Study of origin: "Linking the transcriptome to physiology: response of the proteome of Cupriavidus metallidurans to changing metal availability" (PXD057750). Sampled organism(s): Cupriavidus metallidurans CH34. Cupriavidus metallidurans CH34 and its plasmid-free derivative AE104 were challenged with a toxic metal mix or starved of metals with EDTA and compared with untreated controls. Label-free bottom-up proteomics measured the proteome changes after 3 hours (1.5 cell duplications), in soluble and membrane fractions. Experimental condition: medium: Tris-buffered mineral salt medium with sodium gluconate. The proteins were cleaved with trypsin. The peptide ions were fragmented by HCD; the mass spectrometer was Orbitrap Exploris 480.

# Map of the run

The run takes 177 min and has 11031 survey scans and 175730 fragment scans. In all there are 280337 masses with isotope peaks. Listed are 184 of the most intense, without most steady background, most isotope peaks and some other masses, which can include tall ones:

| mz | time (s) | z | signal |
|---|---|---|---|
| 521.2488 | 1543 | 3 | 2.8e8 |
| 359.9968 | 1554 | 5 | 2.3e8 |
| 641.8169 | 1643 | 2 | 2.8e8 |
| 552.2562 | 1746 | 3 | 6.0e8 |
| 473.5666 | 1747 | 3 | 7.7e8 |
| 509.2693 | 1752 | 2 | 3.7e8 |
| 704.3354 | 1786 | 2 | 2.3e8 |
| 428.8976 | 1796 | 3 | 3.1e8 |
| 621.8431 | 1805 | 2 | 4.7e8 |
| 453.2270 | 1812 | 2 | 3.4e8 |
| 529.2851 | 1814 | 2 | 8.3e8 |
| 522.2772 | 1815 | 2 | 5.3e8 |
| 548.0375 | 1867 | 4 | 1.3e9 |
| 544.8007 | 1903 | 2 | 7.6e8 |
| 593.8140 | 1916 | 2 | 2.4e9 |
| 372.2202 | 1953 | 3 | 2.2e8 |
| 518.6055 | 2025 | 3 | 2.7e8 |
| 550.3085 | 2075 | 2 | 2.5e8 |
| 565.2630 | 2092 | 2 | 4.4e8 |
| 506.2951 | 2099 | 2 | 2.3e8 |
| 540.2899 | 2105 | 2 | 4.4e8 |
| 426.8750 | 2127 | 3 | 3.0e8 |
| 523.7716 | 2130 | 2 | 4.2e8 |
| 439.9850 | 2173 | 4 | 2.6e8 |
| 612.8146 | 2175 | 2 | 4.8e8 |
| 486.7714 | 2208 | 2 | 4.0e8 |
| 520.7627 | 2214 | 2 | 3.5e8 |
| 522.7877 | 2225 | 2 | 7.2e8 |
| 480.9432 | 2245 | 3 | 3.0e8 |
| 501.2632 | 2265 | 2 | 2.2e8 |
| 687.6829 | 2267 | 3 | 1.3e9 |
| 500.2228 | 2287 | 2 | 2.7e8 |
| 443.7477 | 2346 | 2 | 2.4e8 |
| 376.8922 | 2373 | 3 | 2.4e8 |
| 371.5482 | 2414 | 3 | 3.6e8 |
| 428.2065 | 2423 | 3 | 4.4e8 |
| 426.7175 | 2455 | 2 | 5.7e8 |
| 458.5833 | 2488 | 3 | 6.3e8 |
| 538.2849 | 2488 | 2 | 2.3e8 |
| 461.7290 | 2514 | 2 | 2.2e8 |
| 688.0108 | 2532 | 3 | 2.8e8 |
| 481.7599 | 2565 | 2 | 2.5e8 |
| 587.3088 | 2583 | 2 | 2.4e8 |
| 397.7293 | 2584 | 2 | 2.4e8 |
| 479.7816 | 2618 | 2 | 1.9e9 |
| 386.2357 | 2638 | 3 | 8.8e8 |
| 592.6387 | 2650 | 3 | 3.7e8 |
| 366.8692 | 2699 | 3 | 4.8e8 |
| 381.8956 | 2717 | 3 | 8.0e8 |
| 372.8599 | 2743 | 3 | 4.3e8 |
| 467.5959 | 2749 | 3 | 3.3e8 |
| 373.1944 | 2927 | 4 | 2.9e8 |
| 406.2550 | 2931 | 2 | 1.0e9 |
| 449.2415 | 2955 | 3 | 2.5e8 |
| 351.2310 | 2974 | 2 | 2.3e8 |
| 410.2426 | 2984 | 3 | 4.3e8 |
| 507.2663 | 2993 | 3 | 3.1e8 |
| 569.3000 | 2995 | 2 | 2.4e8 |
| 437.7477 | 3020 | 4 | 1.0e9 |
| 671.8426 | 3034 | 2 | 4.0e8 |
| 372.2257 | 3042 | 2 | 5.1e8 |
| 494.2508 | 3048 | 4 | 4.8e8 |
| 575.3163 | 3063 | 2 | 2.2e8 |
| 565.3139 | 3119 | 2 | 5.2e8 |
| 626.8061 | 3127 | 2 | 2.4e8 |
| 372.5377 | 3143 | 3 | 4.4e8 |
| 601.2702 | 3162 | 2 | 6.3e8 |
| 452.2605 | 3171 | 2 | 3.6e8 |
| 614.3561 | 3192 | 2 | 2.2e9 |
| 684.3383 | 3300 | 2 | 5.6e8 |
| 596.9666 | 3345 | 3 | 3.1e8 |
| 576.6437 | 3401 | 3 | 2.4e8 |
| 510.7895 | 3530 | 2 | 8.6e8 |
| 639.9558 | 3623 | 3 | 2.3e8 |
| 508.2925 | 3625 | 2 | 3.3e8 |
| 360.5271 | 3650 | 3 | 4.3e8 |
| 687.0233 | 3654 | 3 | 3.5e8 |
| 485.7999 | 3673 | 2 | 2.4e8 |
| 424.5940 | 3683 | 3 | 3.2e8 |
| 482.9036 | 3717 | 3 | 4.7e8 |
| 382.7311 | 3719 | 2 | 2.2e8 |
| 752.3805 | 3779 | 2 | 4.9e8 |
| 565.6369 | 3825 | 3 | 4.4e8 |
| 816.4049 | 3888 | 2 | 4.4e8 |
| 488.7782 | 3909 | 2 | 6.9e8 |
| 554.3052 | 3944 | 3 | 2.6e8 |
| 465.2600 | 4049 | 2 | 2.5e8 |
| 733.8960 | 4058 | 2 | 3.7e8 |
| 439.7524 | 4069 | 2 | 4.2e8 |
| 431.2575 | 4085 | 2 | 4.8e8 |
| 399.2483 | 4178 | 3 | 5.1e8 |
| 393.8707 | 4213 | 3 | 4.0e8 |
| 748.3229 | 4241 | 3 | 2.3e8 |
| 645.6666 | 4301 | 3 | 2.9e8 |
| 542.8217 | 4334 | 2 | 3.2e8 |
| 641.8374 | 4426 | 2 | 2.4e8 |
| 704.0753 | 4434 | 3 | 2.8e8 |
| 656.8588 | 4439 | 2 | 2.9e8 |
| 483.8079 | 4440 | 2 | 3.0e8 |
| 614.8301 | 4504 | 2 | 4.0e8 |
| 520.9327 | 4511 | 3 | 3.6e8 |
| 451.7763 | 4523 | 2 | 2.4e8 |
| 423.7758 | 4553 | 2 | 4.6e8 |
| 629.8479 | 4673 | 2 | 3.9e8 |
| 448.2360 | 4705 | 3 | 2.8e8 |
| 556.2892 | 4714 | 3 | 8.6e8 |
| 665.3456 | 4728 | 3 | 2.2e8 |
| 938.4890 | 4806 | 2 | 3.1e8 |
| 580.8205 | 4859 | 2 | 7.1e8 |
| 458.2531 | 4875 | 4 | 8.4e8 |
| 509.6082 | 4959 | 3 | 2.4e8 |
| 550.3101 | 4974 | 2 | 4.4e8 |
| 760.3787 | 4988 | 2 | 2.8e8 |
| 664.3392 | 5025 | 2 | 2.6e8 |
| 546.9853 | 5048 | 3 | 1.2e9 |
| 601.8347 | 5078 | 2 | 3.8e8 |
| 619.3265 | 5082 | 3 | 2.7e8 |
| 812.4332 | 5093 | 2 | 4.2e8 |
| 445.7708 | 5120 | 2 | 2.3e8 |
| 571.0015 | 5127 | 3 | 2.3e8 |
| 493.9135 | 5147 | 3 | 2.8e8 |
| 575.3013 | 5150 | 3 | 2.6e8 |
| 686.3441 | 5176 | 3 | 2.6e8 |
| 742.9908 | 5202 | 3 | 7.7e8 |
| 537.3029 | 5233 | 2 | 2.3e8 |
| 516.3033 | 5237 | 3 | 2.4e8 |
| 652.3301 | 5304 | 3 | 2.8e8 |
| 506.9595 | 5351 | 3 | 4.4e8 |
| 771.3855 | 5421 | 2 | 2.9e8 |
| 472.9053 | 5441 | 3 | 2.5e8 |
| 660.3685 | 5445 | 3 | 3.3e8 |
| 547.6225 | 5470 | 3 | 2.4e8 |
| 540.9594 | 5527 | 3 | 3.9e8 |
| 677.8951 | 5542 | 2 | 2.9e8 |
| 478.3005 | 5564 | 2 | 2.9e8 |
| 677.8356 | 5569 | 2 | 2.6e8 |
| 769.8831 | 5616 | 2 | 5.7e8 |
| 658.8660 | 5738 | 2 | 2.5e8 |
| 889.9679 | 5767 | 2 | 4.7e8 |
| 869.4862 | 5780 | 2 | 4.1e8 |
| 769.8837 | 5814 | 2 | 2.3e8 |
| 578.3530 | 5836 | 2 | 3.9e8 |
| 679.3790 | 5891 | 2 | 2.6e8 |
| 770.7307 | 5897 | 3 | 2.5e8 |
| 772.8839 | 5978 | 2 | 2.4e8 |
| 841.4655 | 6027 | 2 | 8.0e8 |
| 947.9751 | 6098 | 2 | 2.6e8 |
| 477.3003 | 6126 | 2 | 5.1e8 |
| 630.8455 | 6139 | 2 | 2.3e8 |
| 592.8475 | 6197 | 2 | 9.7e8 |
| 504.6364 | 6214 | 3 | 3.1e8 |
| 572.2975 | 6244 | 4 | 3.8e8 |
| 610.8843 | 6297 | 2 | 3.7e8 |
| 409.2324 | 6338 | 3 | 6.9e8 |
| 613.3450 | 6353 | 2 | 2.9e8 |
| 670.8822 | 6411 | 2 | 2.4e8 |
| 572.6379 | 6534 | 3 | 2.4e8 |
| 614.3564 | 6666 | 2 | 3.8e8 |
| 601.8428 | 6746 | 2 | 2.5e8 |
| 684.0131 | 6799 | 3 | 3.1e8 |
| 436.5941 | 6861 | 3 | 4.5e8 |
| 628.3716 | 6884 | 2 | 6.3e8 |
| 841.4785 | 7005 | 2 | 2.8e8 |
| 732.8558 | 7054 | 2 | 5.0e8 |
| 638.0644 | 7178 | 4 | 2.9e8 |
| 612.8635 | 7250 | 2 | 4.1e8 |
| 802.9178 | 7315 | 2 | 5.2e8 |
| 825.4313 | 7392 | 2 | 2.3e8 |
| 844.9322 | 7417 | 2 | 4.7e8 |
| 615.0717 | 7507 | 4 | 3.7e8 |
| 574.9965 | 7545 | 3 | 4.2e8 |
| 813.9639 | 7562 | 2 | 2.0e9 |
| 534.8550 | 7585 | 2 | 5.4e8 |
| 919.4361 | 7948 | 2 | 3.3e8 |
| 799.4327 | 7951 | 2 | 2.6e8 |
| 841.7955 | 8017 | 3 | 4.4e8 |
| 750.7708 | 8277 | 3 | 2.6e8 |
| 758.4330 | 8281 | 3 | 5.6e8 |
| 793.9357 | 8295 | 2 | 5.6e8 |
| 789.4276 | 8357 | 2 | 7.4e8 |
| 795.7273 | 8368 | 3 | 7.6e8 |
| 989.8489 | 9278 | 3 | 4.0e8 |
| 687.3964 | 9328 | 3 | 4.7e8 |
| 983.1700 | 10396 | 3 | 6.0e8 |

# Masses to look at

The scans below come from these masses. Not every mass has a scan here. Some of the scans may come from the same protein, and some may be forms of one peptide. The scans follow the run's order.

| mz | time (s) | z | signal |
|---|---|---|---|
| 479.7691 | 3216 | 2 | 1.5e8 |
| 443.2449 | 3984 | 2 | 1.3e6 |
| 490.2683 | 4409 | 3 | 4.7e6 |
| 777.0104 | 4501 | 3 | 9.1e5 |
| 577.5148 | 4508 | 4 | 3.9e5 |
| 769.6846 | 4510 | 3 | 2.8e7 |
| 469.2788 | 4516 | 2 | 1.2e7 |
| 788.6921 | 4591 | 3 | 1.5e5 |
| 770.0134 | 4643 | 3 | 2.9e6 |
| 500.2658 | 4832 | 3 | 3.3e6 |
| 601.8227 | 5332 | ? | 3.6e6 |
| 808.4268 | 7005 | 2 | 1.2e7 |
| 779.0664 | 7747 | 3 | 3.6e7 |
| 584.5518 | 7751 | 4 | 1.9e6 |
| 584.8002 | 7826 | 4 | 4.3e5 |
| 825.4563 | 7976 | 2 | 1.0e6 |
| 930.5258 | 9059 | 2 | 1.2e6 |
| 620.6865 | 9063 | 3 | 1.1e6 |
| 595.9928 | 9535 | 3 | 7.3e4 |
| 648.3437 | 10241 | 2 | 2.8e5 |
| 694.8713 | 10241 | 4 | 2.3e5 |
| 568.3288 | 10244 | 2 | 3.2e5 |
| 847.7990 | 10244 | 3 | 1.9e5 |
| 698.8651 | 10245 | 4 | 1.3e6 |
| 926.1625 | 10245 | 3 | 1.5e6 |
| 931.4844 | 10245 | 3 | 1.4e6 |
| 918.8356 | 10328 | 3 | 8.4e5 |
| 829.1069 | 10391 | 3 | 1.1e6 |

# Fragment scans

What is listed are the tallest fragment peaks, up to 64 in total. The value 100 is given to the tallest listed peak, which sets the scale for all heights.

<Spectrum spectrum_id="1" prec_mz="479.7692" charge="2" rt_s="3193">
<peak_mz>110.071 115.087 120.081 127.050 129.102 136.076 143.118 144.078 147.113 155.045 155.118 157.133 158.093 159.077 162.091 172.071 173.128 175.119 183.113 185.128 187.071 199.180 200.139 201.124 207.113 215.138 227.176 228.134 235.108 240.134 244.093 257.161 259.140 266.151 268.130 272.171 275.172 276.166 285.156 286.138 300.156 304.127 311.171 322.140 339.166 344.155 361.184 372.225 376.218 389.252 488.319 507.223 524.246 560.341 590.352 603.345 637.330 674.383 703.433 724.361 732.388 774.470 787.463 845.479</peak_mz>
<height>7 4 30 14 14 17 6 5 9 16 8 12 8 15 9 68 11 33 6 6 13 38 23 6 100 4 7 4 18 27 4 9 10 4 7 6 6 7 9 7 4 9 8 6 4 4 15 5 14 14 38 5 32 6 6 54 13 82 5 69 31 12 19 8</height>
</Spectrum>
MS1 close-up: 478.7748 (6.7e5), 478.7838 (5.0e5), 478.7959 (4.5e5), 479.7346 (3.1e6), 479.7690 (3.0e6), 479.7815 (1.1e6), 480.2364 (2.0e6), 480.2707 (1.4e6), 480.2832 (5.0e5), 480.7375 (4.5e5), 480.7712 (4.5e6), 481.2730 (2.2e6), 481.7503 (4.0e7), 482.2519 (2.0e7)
Interpretation: GNIADVITR
Confidence: 99%
Labelled peaks: y1 at 175.119; y2 at 276.166; y3 at 389.252; y4 at 488.319; y5 at 603.345; y6 at 674.383; y7 at 787.463; b2 at 172.071; b3 at 285.156; y1-NH3 at 158.093; y2-NH3 at 259.140; y3-NH3 at 372.225; b2-NH3 at 155.045; b3-NH3 at 268.130; b4-NH3 at 339.166; a2 at 144.078; a3 at 257.161; int. ADV at 286.138; int. IAD at 300.156
Further peaks fit a co-eluting peptide: SFSLYGER/2 at m/z 479.73, with b2 at 235.108; b3 at 322.140; y3 at 361.184; y4 at 524.246; y5 at 637.330; y6 at 724.361

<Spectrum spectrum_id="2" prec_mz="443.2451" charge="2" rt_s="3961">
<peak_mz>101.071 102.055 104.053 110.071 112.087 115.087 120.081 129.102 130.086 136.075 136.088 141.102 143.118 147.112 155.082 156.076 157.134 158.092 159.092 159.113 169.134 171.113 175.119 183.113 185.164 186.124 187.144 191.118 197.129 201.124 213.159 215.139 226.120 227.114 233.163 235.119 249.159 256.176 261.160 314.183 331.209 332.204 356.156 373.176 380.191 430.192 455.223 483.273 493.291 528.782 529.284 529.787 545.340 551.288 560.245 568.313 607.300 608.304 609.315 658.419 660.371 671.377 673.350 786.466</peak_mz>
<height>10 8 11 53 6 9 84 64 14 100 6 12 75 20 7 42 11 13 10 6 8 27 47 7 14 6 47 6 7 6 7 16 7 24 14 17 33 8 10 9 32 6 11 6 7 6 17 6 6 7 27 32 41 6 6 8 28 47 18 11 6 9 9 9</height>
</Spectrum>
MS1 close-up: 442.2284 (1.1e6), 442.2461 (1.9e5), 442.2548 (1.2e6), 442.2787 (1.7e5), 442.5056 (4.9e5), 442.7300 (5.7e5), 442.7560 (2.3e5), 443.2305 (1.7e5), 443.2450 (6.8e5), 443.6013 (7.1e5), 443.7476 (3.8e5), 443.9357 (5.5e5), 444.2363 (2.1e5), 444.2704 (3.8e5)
Interpretation: VAFLVEAH
Confidence: 85%
Labelled peaks: y1 at 156.076; y2 at 227.114; y3 at 356.156; y4 at 455.223; y5 at 568.313; b2 at 171.113; a2 at 143.118; E immonium at 102.055; H immonium at 110.071; F immonium at 120.081

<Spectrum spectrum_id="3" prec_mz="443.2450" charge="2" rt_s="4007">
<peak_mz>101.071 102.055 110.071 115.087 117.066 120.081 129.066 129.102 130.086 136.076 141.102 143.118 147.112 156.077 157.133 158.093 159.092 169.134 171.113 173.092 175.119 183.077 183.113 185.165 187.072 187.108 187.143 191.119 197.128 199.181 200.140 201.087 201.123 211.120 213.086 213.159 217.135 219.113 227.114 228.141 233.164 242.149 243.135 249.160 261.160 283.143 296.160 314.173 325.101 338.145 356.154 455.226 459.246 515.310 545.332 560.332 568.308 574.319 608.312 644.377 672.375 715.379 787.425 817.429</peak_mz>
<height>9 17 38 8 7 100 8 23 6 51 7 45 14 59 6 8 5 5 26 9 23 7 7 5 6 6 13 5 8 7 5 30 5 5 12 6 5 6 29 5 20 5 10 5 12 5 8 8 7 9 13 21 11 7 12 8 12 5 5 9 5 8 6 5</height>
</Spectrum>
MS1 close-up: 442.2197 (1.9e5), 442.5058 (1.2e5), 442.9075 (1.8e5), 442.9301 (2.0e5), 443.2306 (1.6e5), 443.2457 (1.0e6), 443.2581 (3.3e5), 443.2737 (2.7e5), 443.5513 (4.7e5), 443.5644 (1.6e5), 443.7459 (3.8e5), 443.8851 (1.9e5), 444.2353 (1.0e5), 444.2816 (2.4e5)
The same precursor as scan 2. The peaks in common include scan 2's b2, y1, y2, y3, y4 and y5.
Interpretation: VAFLVEAH
Confidence: 99%
Labelled peaks: y1 at 156.077; y2 at 227.114; y3 at 356.154; y4 at 455.226; y5 at 568.308; y6 at 715.379; b2 at 171.113; y3-H2O at 338.145; y4-H2O 2+ at 219.113; a2 at 143.118; int. EA-CO at 173.092; int. EA-H2O at 183.077; int. LV-CO at 185.165; int. EA at 201.087; int. LV at 213.159; int. FL-CO at 233.164; int. FL at 261.160; E immonium at 102.055; H immonium at 110.071; F immonium at 120.081

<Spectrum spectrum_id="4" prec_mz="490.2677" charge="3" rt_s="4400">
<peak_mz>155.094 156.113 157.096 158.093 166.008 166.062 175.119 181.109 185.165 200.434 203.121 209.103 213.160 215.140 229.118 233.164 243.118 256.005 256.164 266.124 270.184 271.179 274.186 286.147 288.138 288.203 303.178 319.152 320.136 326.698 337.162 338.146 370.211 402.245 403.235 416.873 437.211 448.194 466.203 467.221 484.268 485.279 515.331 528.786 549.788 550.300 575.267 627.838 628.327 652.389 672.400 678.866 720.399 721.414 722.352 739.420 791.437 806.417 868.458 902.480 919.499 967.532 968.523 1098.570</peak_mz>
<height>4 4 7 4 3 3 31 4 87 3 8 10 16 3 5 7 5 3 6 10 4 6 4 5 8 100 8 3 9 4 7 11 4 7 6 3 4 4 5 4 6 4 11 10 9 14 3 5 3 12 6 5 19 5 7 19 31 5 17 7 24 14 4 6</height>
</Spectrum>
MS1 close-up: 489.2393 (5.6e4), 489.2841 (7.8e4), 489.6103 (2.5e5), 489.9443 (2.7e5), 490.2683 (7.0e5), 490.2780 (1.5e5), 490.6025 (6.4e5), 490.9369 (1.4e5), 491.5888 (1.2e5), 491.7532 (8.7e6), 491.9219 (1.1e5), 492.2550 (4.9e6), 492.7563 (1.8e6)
Interpretation: LVEAHQAGIFDIR
Confidence: 99%
Labelled peaks: y1 at 175.119; y2 at 288.203; y3 at 403.235; y6 at 720.399; y7 at 791.437; y9 2+ at 528.786; b2 at 213.160; b5 at 550.300; b8 at 806.417; b9 at 919.499; y1-NH3 at 158.093; y2-NH3 at 271.179; b9-NH3 at 902.480; a2 at 185.165; parent-H2O 3+ at 484.268; int. AH-CO at 181.109; int. AH at 209.103; int. VE at 229.118; int. HQ at 266.124; int. EAH-H2O at 320.136; int. AHQ at 337.162; int. EAH at 338.146; int. QAGI at 370.211; int. VEAH at 437.211; int. EAHQ at 466.203

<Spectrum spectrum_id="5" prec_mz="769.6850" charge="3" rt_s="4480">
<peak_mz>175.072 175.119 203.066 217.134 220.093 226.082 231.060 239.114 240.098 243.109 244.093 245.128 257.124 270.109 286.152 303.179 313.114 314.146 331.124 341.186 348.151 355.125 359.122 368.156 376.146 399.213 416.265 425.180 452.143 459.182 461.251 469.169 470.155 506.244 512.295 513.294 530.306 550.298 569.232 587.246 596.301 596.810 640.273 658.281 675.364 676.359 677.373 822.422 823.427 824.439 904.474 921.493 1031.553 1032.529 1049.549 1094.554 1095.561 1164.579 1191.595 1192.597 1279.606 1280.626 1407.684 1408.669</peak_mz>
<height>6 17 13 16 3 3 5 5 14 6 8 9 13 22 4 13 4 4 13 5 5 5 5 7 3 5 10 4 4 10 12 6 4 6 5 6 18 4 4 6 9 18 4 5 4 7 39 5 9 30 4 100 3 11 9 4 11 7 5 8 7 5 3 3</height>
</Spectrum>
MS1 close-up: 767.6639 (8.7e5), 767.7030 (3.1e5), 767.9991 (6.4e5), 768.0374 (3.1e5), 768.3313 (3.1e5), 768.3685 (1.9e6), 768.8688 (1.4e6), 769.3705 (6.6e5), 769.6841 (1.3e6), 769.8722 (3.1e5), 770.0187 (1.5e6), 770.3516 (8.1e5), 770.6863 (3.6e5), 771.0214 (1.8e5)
Interpretation: SDQQQANQQDDQPFFNIQR
Confidence: 99%
Labelled peaks: y1 at 175.119; y2 at 303.179; y3 at 416.265; y4 at 530.306; y5 at 677.373; y6 at 824.439; y7 at 921.493; y7 2+ at 461.251; y8 at 1049.549; y9 at 1164.579; y10 at 1279.606; y11 at 1407.684; b2 at 203.066; b3 at 331.124; b4 at 459.182; b5 at 587.246; b6 at 658.281; y2-NH3 at 286.152; y4-H2O at 512.295; y7-NH3 at 904.474; y8-NH3 at 1032.529; b3-H2O at 313.114; b5-H2O at 569.232; b6-H2O at 640.273; a2 at 175.072; int. PF-CO at 217.134; int. DD at 231.060; int. NQ at 243.109; int. DQ at 244.093; int. PF at 245.128; int. QQ at 257.124; int. QAN at 314.146; int. QDD at 359.122

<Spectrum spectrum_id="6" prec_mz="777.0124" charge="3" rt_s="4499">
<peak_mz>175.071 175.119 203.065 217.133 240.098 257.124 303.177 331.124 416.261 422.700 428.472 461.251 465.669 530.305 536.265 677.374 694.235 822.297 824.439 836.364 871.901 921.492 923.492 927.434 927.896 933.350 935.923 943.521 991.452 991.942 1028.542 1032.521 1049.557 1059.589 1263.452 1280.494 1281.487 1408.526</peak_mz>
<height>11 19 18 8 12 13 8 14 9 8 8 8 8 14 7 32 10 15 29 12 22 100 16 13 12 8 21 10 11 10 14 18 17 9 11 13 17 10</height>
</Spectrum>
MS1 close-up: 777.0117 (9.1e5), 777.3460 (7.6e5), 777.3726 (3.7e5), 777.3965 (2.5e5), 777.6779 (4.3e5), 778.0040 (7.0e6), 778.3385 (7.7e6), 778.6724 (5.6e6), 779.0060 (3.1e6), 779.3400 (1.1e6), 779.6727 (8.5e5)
Relative to scan 5, this peptide measures about 21.98 Da heavier. Recurring here: that scan's y2, y3, y4, y5, y6, y7, y7 2+ and y8.
Interpretation: SDQQQANQQDDQPFFNIQR with a sodium ion in place of a proton (+21.982 Da); the site is not settled
Confidence: 90%
Labelled peaks: y1 at 175.119; y2 at 303.177; y3 at 416.261; y4 at 530.305; y5 at 677.374; y6 at 824.439; y7 at 921.492; y7 2+ at 461.251; y8 at 1049.557; y14 2+ at 871.901; y15 2+ at 935.923; b2 at 203.065; b3 at 331.124; b12 at 1408.526; y8-NH3 at 1032.521; y16-NH3 2+ at 991.452; b11-NH3 at 1263.452; a2 at 175.071; int. QQ at 257.124

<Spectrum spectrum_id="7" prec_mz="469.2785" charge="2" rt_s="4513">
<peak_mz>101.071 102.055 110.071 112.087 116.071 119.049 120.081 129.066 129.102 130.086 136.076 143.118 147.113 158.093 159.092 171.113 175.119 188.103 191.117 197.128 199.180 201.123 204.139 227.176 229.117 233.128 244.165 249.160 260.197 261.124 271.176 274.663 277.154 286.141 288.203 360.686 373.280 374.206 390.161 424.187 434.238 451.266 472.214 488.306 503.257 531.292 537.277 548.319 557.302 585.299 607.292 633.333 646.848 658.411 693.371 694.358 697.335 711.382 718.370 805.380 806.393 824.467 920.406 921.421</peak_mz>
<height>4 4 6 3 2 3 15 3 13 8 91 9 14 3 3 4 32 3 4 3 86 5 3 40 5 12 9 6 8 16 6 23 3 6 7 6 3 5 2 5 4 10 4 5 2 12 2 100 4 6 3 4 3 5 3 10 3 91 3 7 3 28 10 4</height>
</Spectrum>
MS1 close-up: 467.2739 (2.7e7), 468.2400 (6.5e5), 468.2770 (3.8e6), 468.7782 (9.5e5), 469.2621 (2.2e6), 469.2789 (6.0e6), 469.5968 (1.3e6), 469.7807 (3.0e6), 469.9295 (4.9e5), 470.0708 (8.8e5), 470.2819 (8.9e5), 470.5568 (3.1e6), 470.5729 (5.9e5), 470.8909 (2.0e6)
Interpretation: ILYPYLR
Confidence: 99%
Labelled peaks: y1 at 175.119; y2 at 288.203; y3 at 451.266; y4 at 548.319; y4 2+ at 274.663; y5 at 711.382; y6 at 824.467; b2 at 227.176; y1-NH3 at 158.093; y2-NH3 at 271.176; y3-NH3 at 434.238; y4-NH3 at 531.292; y5-NH3 at 694.358; a2 at 199.180; int. YP-CO at 233.128; int. LY-CO at 249.160; int. YP at 261.124; int. LY at 277.154; int. LYP at 374.206; int. YPY at 424.187; R-NH3 immonium at 112.087; Y immonium at 136.076

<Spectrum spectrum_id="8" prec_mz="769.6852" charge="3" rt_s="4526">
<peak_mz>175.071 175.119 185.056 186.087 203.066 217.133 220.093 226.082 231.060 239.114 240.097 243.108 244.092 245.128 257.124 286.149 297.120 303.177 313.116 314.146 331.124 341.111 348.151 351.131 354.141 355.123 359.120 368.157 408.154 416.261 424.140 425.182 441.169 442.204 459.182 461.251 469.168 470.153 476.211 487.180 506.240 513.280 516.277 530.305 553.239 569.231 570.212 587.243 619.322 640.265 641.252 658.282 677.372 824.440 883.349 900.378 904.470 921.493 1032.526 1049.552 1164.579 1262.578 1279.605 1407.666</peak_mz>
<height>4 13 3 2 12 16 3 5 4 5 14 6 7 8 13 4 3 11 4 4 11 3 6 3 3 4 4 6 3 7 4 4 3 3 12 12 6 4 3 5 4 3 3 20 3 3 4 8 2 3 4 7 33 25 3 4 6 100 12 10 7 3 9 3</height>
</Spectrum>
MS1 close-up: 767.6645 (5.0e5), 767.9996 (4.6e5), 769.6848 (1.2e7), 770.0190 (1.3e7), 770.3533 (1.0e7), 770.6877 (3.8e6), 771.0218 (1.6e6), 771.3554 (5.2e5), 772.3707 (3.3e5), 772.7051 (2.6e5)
Same precursor as scan 5. Recurring here: scan 5's y5, y6, y7, y7 2+, y8, y9, y10 and y11.
Interpretation: SDQQQANQQDDQPFFNIQR
Confidence: 99%
Labelled peaks: y1 at 175.119; y2 at 303.177; y3 at 416.261; y4 at 530.305; y5 at 677.372; y6 at 824.440; y7 at 921.493; y7 2+ at 461.251; y8 at 1049.552; y9 at 1164.579; y10 at 1279.605; y11 at 1407.666; b2 at 203.066; b3 at 331.124; b4 at 459.182; b5 at 587.243; b6 at 658.282; b8 at 900.378; y2-NH3 at 286.149; y4-NH3 at 513.280; y7-NH3 at 904.470; y8-NH3 at 1032.526; y10-NH3 at 1262.578; b2-H2O at 185.056; b3-H2O at 313.116; b4-H2O at 441.169; b5-H2O at 569.231; b5-NH3 at 570.212; b6-H2O at 640.265; b6-NH3 at 641.252; b8-NH3 at 883.349; a2 at 175.071; int. AN at 186.087; int. PF-CO at 217.133; int. DD at 231.060; int. NQ at 243.108; int. DQ at 244.092; int. PF at 245.128; int. QQ at 257.124; int. QAN at 314.146; int. QDD at 359.120; int. QQAN at 442.204; int. QQDD at 487.180; int. PFFN at 506.240; int. PFFNI at 619.322

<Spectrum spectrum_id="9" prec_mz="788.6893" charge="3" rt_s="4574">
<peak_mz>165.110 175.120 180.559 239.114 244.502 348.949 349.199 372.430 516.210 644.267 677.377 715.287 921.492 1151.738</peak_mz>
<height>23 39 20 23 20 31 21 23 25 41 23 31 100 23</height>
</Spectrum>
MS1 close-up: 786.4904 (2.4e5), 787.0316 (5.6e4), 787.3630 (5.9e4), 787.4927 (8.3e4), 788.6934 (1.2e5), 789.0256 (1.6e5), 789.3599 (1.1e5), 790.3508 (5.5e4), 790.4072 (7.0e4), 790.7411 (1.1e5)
Interpretation: (+57.02)-SDQQQANQQDDQPFFNIQR
Confidence: 35%
Labelled peaks: y1 at 175.120; y5 at 677.377; y7 at 921.492; b4 at 516.210; b5 at 644.267

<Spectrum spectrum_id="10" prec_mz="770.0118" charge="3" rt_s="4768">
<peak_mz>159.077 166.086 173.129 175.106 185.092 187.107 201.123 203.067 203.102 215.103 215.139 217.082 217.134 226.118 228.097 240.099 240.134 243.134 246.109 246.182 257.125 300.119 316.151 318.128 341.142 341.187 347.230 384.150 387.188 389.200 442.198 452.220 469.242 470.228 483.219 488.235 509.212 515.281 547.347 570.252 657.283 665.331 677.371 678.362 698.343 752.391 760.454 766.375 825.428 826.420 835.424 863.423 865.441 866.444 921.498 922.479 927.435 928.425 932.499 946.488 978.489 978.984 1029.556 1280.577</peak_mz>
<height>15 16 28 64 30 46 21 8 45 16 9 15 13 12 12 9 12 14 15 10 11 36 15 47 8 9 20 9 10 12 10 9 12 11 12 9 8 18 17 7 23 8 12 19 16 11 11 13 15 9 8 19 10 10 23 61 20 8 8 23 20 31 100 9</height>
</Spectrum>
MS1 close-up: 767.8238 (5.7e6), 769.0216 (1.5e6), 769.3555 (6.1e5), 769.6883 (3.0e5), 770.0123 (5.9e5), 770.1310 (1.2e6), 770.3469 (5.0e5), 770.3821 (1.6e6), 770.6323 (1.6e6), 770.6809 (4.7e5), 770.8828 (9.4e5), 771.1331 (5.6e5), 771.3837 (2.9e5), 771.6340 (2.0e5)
Interpretation: SDQQQANQQDDQPFFN(+0.98)IQR
Confidence: 25%
Lower-ranked matches: SDQQQANQQDDQPFFNIQ(+0.98)R (10%)
Labelled peaks (top candidate): y5 at 678.362; y6 at 825.428; y7 at 922.479; b2 at 203.067

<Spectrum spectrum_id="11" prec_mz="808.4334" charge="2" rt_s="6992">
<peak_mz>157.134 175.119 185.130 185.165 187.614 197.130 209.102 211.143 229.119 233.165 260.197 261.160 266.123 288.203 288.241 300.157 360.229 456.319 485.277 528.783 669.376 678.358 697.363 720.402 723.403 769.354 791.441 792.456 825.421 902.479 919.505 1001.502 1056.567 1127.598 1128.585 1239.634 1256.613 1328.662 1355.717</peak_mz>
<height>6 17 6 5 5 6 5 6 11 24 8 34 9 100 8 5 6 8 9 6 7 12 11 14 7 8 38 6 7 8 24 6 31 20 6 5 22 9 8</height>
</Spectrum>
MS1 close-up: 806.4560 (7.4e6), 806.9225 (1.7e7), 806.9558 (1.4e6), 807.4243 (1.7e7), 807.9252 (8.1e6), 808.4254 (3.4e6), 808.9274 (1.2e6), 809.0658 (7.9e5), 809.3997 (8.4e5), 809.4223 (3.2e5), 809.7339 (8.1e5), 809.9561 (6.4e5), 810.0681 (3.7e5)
Against scan 4, this peptide measures about 147.07 Da heavier. Recurring here: that scan's y1, y2, y6, y7 and y9 2+. Moved by the same mass: scan 4's b2 to 360.229 (b3 here), b5 to 697.363 (b6 here).
Interpretation: FLVEAHQAGIFDIR
Confidence: 99%
Labelled peaks: y1 at 175.119; y2 at 288.203; y6 at 720.402; y7 at 791.441; y8 at 919.505; y9 at 1056.567; y9 2+ at 528.783; y10 at 1127.598; y12 at 1355.717; y12 2+ at 678.358; b2 at 261.160; b3 at 360.229; b6 at 697.363; b7 at 825.421; b12 at 1328.662; y8-NH3 at 902.479; a2 at 233.165; a6 at 669.376; int. AH at 209.102; int. VE at 229.119; int. HQ at 266.123; int. VEA at 300.157

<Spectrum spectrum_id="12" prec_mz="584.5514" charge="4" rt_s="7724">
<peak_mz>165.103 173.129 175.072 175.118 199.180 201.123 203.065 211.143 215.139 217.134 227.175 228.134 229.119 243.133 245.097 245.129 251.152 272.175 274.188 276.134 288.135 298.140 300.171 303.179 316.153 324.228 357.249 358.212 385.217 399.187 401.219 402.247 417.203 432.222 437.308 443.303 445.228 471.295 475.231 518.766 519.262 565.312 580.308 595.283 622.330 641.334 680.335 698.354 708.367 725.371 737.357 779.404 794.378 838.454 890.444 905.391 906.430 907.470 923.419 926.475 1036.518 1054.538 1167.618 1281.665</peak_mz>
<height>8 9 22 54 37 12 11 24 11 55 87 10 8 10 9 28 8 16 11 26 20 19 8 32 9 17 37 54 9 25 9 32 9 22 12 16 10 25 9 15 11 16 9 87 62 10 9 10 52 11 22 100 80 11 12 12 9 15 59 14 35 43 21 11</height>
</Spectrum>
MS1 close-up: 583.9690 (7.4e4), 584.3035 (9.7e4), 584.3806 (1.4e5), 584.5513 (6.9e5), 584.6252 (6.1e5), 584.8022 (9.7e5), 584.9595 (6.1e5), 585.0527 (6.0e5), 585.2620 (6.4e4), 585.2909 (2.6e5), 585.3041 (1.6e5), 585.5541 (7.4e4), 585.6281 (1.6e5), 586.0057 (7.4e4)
Interpretation: AGFQAIHLSEINFQALYEQR
Confidence: 99%
Labelled peaks: y1 at 175.118; y2 at 303.179; y3 at 432.222; y4 at 595.283; y4 2+ at 298.140; y5 at 708.367; y6 at 779.404; y7 at 907.470; b3 at 276.134; b5 at 475.231; b7 at 725.371; b8 at 838.454; b10 at 1054.538; b11 at 1167.618; b12 at 1281.665; b12 2+ at 641.334; y7-NH3 at 890.444; y7-H2O 2+ at 445.228; b10-H2O at 1036.518; b10-H2O 2+ at 518.766; b10-NH3 2+ at 519.262

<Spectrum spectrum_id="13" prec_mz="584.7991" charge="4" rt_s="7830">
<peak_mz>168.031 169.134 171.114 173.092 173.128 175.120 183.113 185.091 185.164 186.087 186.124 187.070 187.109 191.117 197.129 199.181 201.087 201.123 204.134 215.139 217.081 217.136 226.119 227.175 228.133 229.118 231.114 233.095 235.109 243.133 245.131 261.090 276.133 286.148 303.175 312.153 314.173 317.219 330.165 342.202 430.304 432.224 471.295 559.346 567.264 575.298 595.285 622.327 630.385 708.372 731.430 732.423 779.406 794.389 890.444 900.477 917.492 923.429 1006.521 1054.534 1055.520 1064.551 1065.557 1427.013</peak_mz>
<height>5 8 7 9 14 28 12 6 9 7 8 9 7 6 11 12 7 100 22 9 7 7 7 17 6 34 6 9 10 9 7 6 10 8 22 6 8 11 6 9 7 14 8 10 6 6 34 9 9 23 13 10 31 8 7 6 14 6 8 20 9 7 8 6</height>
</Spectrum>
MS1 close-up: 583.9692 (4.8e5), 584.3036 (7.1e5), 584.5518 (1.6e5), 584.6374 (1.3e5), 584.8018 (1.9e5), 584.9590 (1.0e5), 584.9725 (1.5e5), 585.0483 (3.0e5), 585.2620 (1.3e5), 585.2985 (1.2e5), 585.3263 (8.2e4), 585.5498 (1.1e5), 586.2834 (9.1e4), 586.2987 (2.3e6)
Interpretation: AGFQ(+0.98)AIHLSEINFQALYEQR
Confidence: 35%
Lower-ranked matches: AGFQAIHLSEINFQ(+0.98)ALYEQR (25%); AGFQAIHLSEIN(+0.98)FQALYEQR (20%); AGFQAIHLSEINFQALYEQR picked at isotope +1 (10%)
Labelled peaks (top candidate): y1 at 175.120; y2 at 303.175; y3 at 432.224; y4 at 595.285; y5 at 708.372; y6 at 779.406; y8 at 1054.534; b3 at 276.133; b10 at 1055.520; y2-NH3 at 286.148; y7-NH3 at 890.444; int. Q(+0.98)AI at 314.173; int. LSE at 330.165

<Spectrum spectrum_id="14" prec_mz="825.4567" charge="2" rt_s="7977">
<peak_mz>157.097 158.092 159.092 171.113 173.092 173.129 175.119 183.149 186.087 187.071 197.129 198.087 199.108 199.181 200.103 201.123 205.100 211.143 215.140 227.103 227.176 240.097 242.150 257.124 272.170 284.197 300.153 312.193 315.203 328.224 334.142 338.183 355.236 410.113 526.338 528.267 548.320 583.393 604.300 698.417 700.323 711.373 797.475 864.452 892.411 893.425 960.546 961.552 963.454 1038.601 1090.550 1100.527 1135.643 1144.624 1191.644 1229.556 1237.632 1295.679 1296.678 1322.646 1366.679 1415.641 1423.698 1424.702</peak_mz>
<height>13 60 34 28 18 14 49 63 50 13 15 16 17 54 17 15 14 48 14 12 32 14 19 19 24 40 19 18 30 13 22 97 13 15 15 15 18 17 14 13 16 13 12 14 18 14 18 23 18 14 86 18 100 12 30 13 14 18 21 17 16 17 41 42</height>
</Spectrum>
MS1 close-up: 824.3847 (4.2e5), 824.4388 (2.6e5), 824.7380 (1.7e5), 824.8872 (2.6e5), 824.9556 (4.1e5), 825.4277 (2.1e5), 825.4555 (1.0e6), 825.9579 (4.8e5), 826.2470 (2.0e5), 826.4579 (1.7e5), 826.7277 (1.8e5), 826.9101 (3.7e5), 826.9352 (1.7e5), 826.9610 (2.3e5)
Interpretation: LGIAC(+57.02)PTILYPYLR
Confidence: 99%
Labelled peaks: y1 at 175.119; y4 at 548.320; y8 at 1038.601; y9 at 1135.643; y10 at 1295.679; b2 at 171.113; b3 at 284.197; b4 at 355.236; y1-NH3 at 158.092; int. GIA at 242.150; int. PTI at 312.193; int. TIL at 328.224; y10 iso1 at 1296.678

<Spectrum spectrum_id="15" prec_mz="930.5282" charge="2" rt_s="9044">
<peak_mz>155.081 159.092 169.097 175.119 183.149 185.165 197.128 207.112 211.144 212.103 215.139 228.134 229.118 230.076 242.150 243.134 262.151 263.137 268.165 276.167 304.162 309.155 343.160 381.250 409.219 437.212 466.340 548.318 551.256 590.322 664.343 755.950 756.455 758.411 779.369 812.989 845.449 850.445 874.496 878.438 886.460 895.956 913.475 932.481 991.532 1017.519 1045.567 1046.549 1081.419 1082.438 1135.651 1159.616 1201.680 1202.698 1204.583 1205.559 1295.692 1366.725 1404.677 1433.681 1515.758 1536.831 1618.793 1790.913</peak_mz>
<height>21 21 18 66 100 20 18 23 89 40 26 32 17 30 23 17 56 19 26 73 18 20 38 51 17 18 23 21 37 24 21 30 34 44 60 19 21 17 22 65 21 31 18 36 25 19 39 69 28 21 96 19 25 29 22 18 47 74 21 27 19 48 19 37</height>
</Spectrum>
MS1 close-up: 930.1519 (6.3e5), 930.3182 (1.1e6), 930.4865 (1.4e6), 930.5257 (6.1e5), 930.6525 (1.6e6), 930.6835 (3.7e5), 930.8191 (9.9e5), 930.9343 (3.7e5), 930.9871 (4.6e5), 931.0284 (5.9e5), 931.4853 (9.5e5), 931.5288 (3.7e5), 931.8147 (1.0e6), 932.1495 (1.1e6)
Compared with scan 14, this peptide measures about 210.14 Da heavier. Recurring here: scan 14's y1, y4, y9 and y10. Moved by the same mass: scan 14's b2 to 381.250 (b4 here).
Interpretation: PLLGIAC(+57.02)PTILYPYLR
Confidence: 99%
Labelled peaks: y1 at 175.119; y4 at 548.318; y9 at 1135.651; y10 at 1295.692; y11 at 1366.725; y13 at 1536.831; b2 at 211.144; b4 at 381.250; a2 at 183.149; int. GIA at 242.150

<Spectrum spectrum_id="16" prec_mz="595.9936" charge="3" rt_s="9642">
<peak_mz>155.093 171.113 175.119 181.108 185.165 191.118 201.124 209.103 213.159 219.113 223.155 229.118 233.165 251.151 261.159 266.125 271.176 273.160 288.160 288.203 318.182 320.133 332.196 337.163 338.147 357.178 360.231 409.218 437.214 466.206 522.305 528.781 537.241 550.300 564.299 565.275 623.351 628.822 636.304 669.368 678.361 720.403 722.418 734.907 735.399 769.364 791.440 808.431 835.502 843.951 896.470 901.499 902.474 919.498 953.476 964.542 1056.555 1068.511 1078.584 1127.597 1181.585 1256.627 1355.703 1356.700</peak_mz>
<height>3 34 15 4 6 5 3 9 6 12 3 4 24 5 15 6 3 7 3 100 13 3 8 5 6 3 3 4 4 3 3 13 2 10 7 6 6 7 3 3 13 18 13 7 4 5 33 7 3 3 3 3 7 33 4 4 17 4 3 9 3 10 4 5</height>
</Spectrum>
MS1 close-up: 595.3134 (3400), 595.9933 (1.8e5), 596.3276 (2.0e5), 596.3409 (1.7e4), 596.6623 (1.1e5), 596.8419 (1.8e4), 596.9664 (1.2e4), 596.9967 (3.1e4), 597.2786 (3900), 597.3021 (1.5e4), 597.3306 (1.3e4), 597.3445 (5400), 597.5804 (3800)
Relative to scan 11, this peptide measures about 170.11 Da heavier. The peaks in common include scan 11's y6, y7, y8, y9, y9 2+, y10, y12 and y12 2+.
Interpretation: VAFLVEAHQAGIFDIR
Confidence: 99%
Labelled peaks: y1 at 175.119; y2 at 288.203; y4 at 550.300; y5 2+ at 332.196; y6 at 720.403; y7 at 791.440; y8 at 919.498; y9 at 1056.555; y9 2+ at 528.781; y10 at 1127.597; y10 2+ at 564.299; y11 at 1256.627; y11 2+ at 628.822; y12 at 1355.703; y12 2+ at 678.361; y13 2+ at 734.907; y14 2+ at 808.431; y15 2+ at 843.951; b2 at 171.113; b3 at 318.182; y2-NH3 at 271.176; y8-H2O at 901.499; y8-NH3 at 902.474; int. AH-CO at 181.108; int. LV-CO at 185.165; int. AF-CO at 191.118; int. VE-CO at 201.124; int. AH at 209.103; int. LV at 213.159; int. AF at 219.113; int. VE at 229.118; int. FL-CO at 233.165; int. FL at 261.159; int. HQ at 266.125; int. EAH-H2O at 320.133; int. AHQ at 337.163; int. EAH at 338.147; int. VEAH at 437.214; int. EAHQ at 466.206; y12 iso1 at 1356.700

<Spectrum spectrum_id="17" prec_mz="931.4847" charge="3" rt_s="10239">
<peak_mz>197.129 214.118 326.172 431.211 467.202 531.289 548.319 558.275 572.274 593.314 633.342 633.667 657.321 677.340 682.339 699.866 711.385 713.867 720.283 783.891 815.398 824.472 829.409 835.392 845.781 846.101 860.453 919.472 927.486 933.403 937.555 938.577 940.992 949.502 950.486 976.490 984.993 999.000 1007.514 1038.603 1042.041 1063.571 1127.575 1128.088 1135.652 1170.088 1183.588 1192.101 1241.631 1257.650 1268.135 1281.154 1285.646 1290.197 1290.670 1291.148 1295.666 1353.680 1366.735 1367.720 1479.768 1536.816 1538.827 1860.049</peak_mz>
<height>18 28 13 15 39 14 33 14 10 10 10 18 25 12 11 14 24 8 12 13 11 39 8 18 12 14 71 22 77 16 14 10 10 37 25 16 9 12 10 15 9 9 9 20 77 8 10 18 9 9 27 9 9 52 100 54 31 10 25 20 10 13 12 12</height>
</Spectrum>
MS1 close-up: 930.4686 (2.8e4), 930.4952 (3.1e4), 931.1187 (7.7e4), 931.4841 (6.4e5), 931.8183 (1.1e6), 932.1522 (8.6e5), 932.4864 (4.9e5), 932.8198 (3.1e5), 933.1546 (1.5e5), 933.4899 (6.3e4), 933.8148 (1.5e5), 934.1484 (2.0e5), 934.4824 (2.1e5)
Compared with scan 15, the neutral mass is about 932.39 Da heavier. Recurring here: scan 15's y4, y9, y10, y11 and y13.
Interpretation: NVPVEQLDPLLGIAC(+57.02)PTILYPYLR and a potassium ion in place of a proton (+37.956 Da), position not fixed by the fragments
Confidence: 90%
Labelled peaks: y4 at 548.319; y5 at 711.385; y6 at 824.472; y7 at 937.555; y8 at 1038.603; y9 at 1135.652; y10 at 1295.666; y11 at 1366.735; y13 at 1536.816; y16 at 1860.049; y18 2+ at 1063.571; y19 2+ at 1127.575; y20 2+ at 1192.101; y21 2+ at 1241.631; y22 2+ at 1290.197; y22 3+ at 860.453; b2 at 214.118; b8 at 933.403; y4-NH3 at 531.289; y20-NH3 2+ at 1183.588; y22-H2O 2+ at 1281.154; b14-H2O at 1479.768; int. PVE at 326.172

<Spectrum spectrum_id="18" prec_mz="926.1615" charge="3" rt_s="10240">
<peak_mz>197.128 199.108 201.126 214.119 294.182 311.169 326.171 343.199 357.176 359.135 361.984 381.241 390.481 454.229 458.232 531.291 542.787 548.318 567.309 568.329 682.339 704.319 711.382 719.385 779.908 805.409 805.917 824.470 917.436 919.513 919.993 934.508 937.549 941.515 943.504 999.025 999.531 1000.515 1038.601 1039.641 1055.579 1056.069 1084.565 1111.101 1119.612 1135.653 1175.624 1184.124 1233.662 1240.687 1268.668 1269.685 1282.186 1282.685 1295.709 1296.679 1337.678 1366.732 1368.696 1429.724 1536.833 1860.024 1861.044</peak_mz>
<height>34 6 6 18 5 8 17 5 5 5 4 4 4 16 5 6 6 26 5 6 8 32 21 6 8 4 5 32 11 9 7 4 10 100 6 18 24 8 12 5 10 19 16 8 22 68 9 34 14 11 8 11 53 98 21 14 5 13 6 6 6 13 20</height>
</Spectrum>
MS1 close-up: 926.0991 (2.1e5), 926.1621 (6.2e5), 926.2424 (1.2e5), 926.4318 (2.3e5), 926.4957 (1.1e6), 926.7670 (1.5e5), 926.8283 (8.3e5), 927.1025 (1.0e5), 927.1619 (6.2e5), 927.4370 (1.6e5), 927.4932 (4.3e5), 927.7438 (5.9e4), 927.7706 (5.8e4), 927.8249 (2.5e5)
Relative to scan 17, the neutral mass is about 15.97 Da lighter. Recurring here: that scan's y5, y6, y7, y8, y9, y11, y13 and y16. Shifted by that mass, divided by the ion's charge: scan 17's b8 to 917.436, y18 2+ to 1055.579, y19 2+ to 1119.612, y20 2+ to 1184.124, y21 2+ to 1233.662.
Interpretation: NVPVEQLDPLLGIAC(+57.02)PTILYPYLR and a sodium ion in place of a proton (+21.982 Da), position not fixed by the fragments
Confidence: 90%
Labelled peaks: y4 at 548.318; y5 at 711.382; y6 at 824.470; y7 at 937.549; y8 at 1038.601; y9 at 1135.653; y9 2+ at 568.329; y11 at 1366.732; y13 at 1536.833; y16 at 1860.024; y17 2+ at 999.025; y18 2+ at 1055.579; y19 2+ at 1119.612; y20 2+ at 1184.124; y21 2+ at 1233.662; y22 2+ at 1282.186; b2 at 214.119; b3 at 311.169; b8 at 917.436; y4-NH3 at 531.291; y19-NH3 2+ at 1111.101; y20-NH3 2+ at 1175.624; int. VP at 197.128; int. PT at 199.108; int. PVE at 326.171; int. VEQ at 357.176; int. PVEQ at 454.229; int. PVEQLD(+21.98) at 704.319; y17 2+ iso1 at 999.531; y22 2+ iso1 at 1282.685

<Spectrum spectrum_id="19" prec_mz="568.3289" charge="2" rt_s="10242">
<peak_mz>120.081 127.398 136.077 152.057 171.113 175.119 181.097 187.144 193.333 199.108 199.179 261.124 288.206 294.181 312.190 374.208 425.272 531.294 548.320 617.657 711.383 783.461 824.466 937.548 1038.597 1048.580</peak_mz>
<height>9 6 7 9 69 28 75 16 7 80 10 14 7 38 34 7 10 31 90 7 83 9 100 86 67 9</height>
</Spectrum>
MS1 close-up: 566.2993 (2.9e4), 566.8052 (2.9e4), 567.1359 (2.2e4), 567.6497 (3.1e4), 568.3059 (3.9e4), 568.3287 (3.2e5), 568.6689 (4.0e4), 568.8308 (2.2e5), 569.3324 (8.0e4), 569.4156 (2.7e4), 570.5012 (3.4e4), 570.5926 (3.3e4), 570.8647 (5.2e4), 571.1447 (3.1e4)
Compared with scan 7, this peptide measures about 198.10 Da heavier. The peaks in common include scan 7's y1, y2, y4, y5 and y6. Moved by the same mass: that scan's b2 to 425.272 (b4 here).
Interpretation: PTILYPYLR
Confidence: 99%
Labelled peaks: y1 at 175.119; y2 at 288.206; y4 at 548.320; y5 at 711.383; y6 at 824.466; y7 at 937.548; y8 at 1038.597; b2 at 199.108; b3 at 312.190; b4 at 425.272; y4-NH3 at 531.294; b2-H2O at 181.097; b3-H2O at 294.181; a2 at 171.113; int. YP at 261.124; int. LYP at 374.208; Y immonium at 136.077

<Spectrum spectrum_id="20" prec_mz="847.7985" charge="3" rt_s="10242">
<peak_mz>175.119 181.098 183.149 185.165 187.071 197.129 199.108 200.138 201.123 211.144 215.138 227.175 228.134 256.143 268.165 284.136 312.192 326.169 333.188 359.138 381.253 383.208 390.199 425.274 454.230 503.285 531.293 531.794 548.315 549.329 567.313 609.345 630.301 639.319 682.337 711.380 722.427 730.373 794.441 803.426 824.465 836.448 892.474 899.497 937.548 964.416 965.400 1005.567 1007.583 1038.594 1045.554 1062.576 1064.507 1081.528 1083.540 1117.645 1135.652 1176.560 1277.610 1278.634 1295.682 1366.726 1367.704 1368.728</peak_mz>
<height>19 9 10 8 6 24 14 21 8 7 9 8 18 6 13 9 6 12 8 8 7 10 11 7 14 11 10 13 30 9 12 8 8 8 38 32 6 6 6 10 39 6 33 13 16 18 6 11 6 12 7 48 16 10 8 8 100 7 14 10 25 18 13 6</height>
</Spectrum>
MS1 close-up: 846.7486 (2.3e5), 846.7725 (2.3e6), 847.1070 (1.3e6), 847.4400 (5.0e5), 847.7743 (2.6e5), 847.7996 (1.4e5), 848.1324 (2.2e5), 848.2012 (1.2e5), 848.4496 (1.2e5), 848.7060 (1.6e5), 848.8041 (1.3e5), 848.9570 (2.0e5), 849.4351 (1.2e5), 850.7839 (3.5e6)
Relative to scan 15, this peptide measures about 681.33 Da heavier. Recurring here: scan 15's y1, y4, y9, y10 and y11. Shifted by that mass: scan 15's b2 to 892.474 (b8 here), b4 to 1062.576 (b10 here).
Interpretation: PVEQLDPLLGIAC(+57.02)PTILYPYLR
Confidence: 99%
Labelled peaks: y1 at 175.119; y4 at 548.315; y5 at 711.380; y6 at 824.465; y7 at 937.548; y8 at 1038.594; y9 at 1135.652; y10 at 1295.682; y11 at 1366.726; b2 at 197.129; b3 at 326.169; b4 at 454.230; b5 at 567.313; b6 at 682.337; b8 at 892.474; b9 at 1005.567; b10 at 1062.576; y4-NH3 at 531.293; y9-H2O at 1117.645; y10-NH3 at 1278.634; b10-NH3 at 1045.554; int. PT-H2O at 181.098; int. PL-CO at 183.149; int. PT at 199.108; int. PL at 211.144; int. TI at 215.138; int. LL at 227.175; int. PTI at 312.192; int. C(+57.02)PT at 359.138; int. PTIL at 425.274

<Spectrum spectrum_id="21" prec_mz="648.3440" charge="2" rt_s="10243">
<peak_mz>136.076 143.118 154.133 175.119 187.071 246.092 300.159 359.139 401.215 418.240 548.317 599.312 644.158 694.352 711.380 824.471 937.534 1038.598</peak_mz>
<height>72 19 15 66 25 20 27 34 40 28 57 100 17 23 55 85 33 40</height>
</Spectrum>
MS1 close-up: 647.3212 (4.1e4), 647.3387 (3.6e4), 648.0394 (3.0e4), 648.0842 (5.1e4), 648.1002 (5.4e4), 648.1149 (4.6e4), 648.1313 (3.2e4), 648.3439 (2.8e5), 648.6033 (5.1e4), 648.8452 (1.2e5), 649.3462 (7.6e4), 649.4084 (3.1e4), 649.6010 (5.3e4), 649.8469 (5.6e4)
Compared with scan 19, the neutral mass is about 160.03 Da heavier. Recurring here: that scan's y1, y4, y5, y6, y7 and y8. Shifted by that mass: scan 19's b2 to 359.139 (b3 here).
Interpretation: C(+57.02)PTILYPYLR
Confidence: 99%
Labelled peaks: y1 at 175.119; y4 at 548.317; y5 at 711.380; y6 at 824.471; y7 at 937.534; y8 at 1038.598; b3 at 359.139; y5-NH3 at 694.352; Y immonium at 136.076

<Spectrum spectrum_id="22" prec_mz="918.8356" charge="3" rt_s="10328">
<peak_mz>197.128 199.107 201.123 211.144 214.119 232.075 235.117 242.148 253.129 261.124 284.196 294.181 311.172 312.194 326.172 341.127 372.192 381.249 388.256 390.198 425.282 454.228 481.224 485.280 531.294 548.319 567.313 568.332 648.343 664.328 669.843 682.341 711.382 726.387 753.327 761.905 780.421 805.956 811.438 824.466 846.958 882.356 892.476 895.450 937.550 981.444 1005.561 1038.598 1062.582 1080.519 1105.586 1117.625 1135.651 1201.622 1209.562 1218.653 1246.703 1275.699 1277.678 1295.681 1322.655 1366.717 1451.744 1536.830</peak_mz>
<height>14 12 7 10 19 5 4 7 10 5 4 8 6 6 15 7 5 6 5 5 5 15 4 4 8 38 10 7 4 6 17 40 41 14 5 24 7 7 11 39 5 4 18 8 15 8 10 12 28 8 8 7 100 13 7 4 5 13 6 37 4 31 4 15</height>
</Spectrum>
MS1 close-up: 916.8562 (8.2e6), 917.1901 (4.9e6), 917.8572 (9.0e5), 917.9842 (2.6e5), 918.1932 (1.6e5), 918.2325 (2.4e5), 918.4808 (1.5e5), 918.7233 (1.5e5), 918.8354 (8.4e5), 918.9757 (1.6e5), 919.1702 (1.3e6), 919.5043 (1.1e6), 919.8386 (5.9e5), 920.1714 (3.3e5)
Against scan 18, the neutral mass is about 21.98 Da lighter. Shared peaks include that scan's y5, y6, y7, y8, y9, y9 2+, y11 and y13. Moved by the same mass: scan 18's b8 to 895.450.
Interpretation: NVPVEQLDPLLGIAC(+57.02)PTILYPYLR
Confidence: 99%
Labelled peaks: y4 at 548.319; y5 at 711.382; y6 at 824.466; y7 at 937.550; y8 at 1038.598; y9 at 1135.651; y9 2+ at 568.332; y10 at 1295.681; y10 2+ at 648.343; y11 at 1366.717; y13 at 1536.830; b2 at 214.119; b3 at 311.172; b7 at 780.421; b8 at 895.450; b10 at 1105.586; b12 at 1275.699; y4-NH3 at 531.294; y10-H2O at 1277.678; int. VP at 197.128; int. PT at 199.107; int. PL at 211.144; int. AC(+57.02) at 232.075; int. QL at 242.148; int. YP at 261.124; int. LLG at 284.196; int. PTI-H2O at 294.181; int. PTI at 312.194; int. PVE at 326.172; int. PLLG at 381.249; int. PVEQ at 454.228; int. PVEQL at 567.313; int. PVEQLD at 682.341

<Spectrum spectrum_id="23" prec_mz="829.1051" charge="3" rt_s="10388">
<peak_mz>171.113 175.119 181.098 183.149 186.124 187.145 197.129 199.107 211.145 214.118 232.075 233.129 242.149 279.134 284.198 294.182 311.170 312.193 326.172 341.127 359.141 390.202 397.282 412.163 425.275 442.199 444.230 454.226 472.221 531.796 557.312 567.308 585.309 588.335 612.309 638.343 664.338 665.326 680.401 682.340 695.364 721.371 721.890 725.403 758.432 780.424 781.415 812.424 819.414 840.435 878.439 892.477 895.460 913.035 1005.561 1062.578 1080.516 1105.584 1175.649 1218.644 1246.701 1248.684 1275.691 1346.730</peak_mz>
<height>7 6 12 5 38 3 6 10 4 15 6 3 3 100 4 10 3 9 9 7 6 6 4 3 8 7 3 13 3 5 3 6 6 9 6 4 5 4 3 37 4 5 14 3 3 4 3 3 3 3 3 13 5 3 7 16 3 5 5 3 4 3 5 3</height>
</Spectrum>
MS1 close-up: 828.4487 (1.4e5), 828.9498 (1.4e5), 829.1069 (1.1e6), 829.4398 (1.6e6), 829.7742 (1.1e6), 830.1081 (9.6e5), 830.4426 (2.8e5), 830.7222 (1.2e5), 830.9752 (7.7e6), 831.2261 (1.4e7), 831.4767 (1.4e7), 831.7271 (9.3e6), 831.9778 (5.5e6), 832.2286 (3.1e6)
Against scan 22, this peptide measures about 269.19 Da lighter. Shared peaks include that scan's b2, b3, b7, b8, b10 and b12. Moved by the same mass: that scan's y4 to 279.134 (y2 here), y5 to 442.199 (y3 here).
Interpretation: NVPVEQLDPLLGIAC(+57.02)PTILYPY
Confidence: 90%
Labelled peaks: y2 at 279.134; y3 at 442.199; b2 at 214.118; b3 at 311.170; b7 at 780.424; b8 at 895.460; b10 at 1105.584; b12 at 1275.691; a2 at 186.124; int. GIA at 242.149; int. LLG at 284.198; int. PTI-H2O at 294.182; int. PTI at 312.193; int. PVE at 326.172; int. C(+57.02)PT-H2O at 341.127; int. C(+57.02)PT at 359.141; int. LLGI at 397.282; int. PTIL at 425.275; int. PVEQ at 454.226; int. C(+57.02)PTI at 472.221; int. PTILY at 588.335; int. PVEQLD at 682.340

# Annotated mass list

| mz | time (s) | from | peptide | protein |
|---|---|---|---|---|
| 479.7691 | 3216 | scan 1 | GNIADVITR | secB |
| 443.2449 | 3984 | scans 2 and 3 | VAFLVEAH | secB |
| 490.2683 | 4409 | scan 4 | LVEAHQAGIFDIR | secB |
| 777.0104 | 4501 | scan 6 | SDQQQANQQDDQPFFNIQR with a sodium ion in place of a proton (+21.982 Da) (unlocalised) | secB |
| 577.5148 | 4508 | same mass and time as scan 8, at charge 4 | SDQQQANQQDDQPFFNIQR | secB |
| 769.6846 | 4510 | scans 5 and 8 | SDQQQANQQDDQPFFNIQR | secB |
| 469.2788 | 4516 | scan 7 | ILYPYLR | secB |
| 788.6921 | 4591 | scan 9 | (+57.02)-SDQQQANQQDDQPFFNIQR (only a guess) | secB, if the peptide is right |
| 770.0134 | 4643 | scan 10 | SDQQQANQQDDQPFFN(+0.98)IQR (only a guess) | secB, if the peptide is right |
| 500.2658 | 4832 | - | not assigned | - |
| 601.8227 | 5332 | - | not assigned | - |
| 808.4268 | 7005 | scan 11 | FLVEAHQAGIFDIR | secB |
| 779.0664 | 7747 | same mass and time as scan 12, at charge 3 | AGFQAIHLSEINFQALYEQR | secB |
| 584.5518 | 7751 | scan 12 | AGFQAIHLSEINFQALYEQR | secB |
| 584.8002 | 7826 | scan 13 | AGFQ(+0.98)AIHLSEINFQALYEQR (uncertain) | secB |
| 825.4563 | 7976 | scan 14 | LGIAC(+57.02)PTILYPYLR | secB |
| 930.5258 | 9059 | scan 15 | PLLGIAC(+57.02)PTILYPYLR | secB |
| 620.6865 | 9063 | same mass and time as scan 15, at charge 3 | PLLGIAC(+57.02)PTILYPYLR | secB |
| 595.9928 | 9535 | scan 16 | VAFLVEAHQAGIFDIR | secB |
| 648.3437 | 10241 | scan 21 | C(+57.02)PTILYPYLR | secB |
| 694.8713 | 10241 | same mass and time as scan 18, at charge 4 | NVPVEQLDPLLGIAC(+57.02)PTILYPYLR with a sodium ion in place of a proton (+21.982 Da) (unlocalised) | secB |
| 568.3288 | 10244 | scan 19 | PTILYPYLR | secB |
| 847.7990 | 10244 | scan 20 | PVEQLDPLLGIAC(+57.02)PTILYPYLR | secB |
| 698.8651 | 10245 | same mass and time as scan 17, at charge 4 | NVPVEQLDPLLGIAC(+57.02)PTILYPYLR plus a potassium ion in place of a proton (+37.956 Da), site not determined | secB |
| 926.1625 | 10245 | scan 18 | NVPVEQLDPLLGIAC(+57.02)PTILYPYLR, carrying a sodium ion in place of a proton (+21.982 Da) at an undetermined site | secB |
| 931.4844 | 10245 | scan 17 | NVPVEQLDPLLGIAC(+57.02)PTILYPYLR plus a potassium ion in place of a proton (+37.956 Da), site not determined | secB |
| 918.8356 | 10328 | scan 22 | NVPVEQLDPLLGIAC(+57.02)PTILYPYLR | secB |
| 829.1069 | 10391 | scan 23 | NVPVEQLDPLLGIAC(+57.02)PTILYPY | secB |

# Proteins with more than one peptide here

- Scans 1, 2, 3, 4, 5, 6, 7, 8, 11, 12, 13, 14, 15, 16, 17, 18, 19, 20, 21, 22 and 23: 15 peptides of Protein-export protein SecB (secB, Q1LRT6). These scans cover residues 2-20 and 77-145 of its 172 residues. Scans 9 and 10 may belong here too.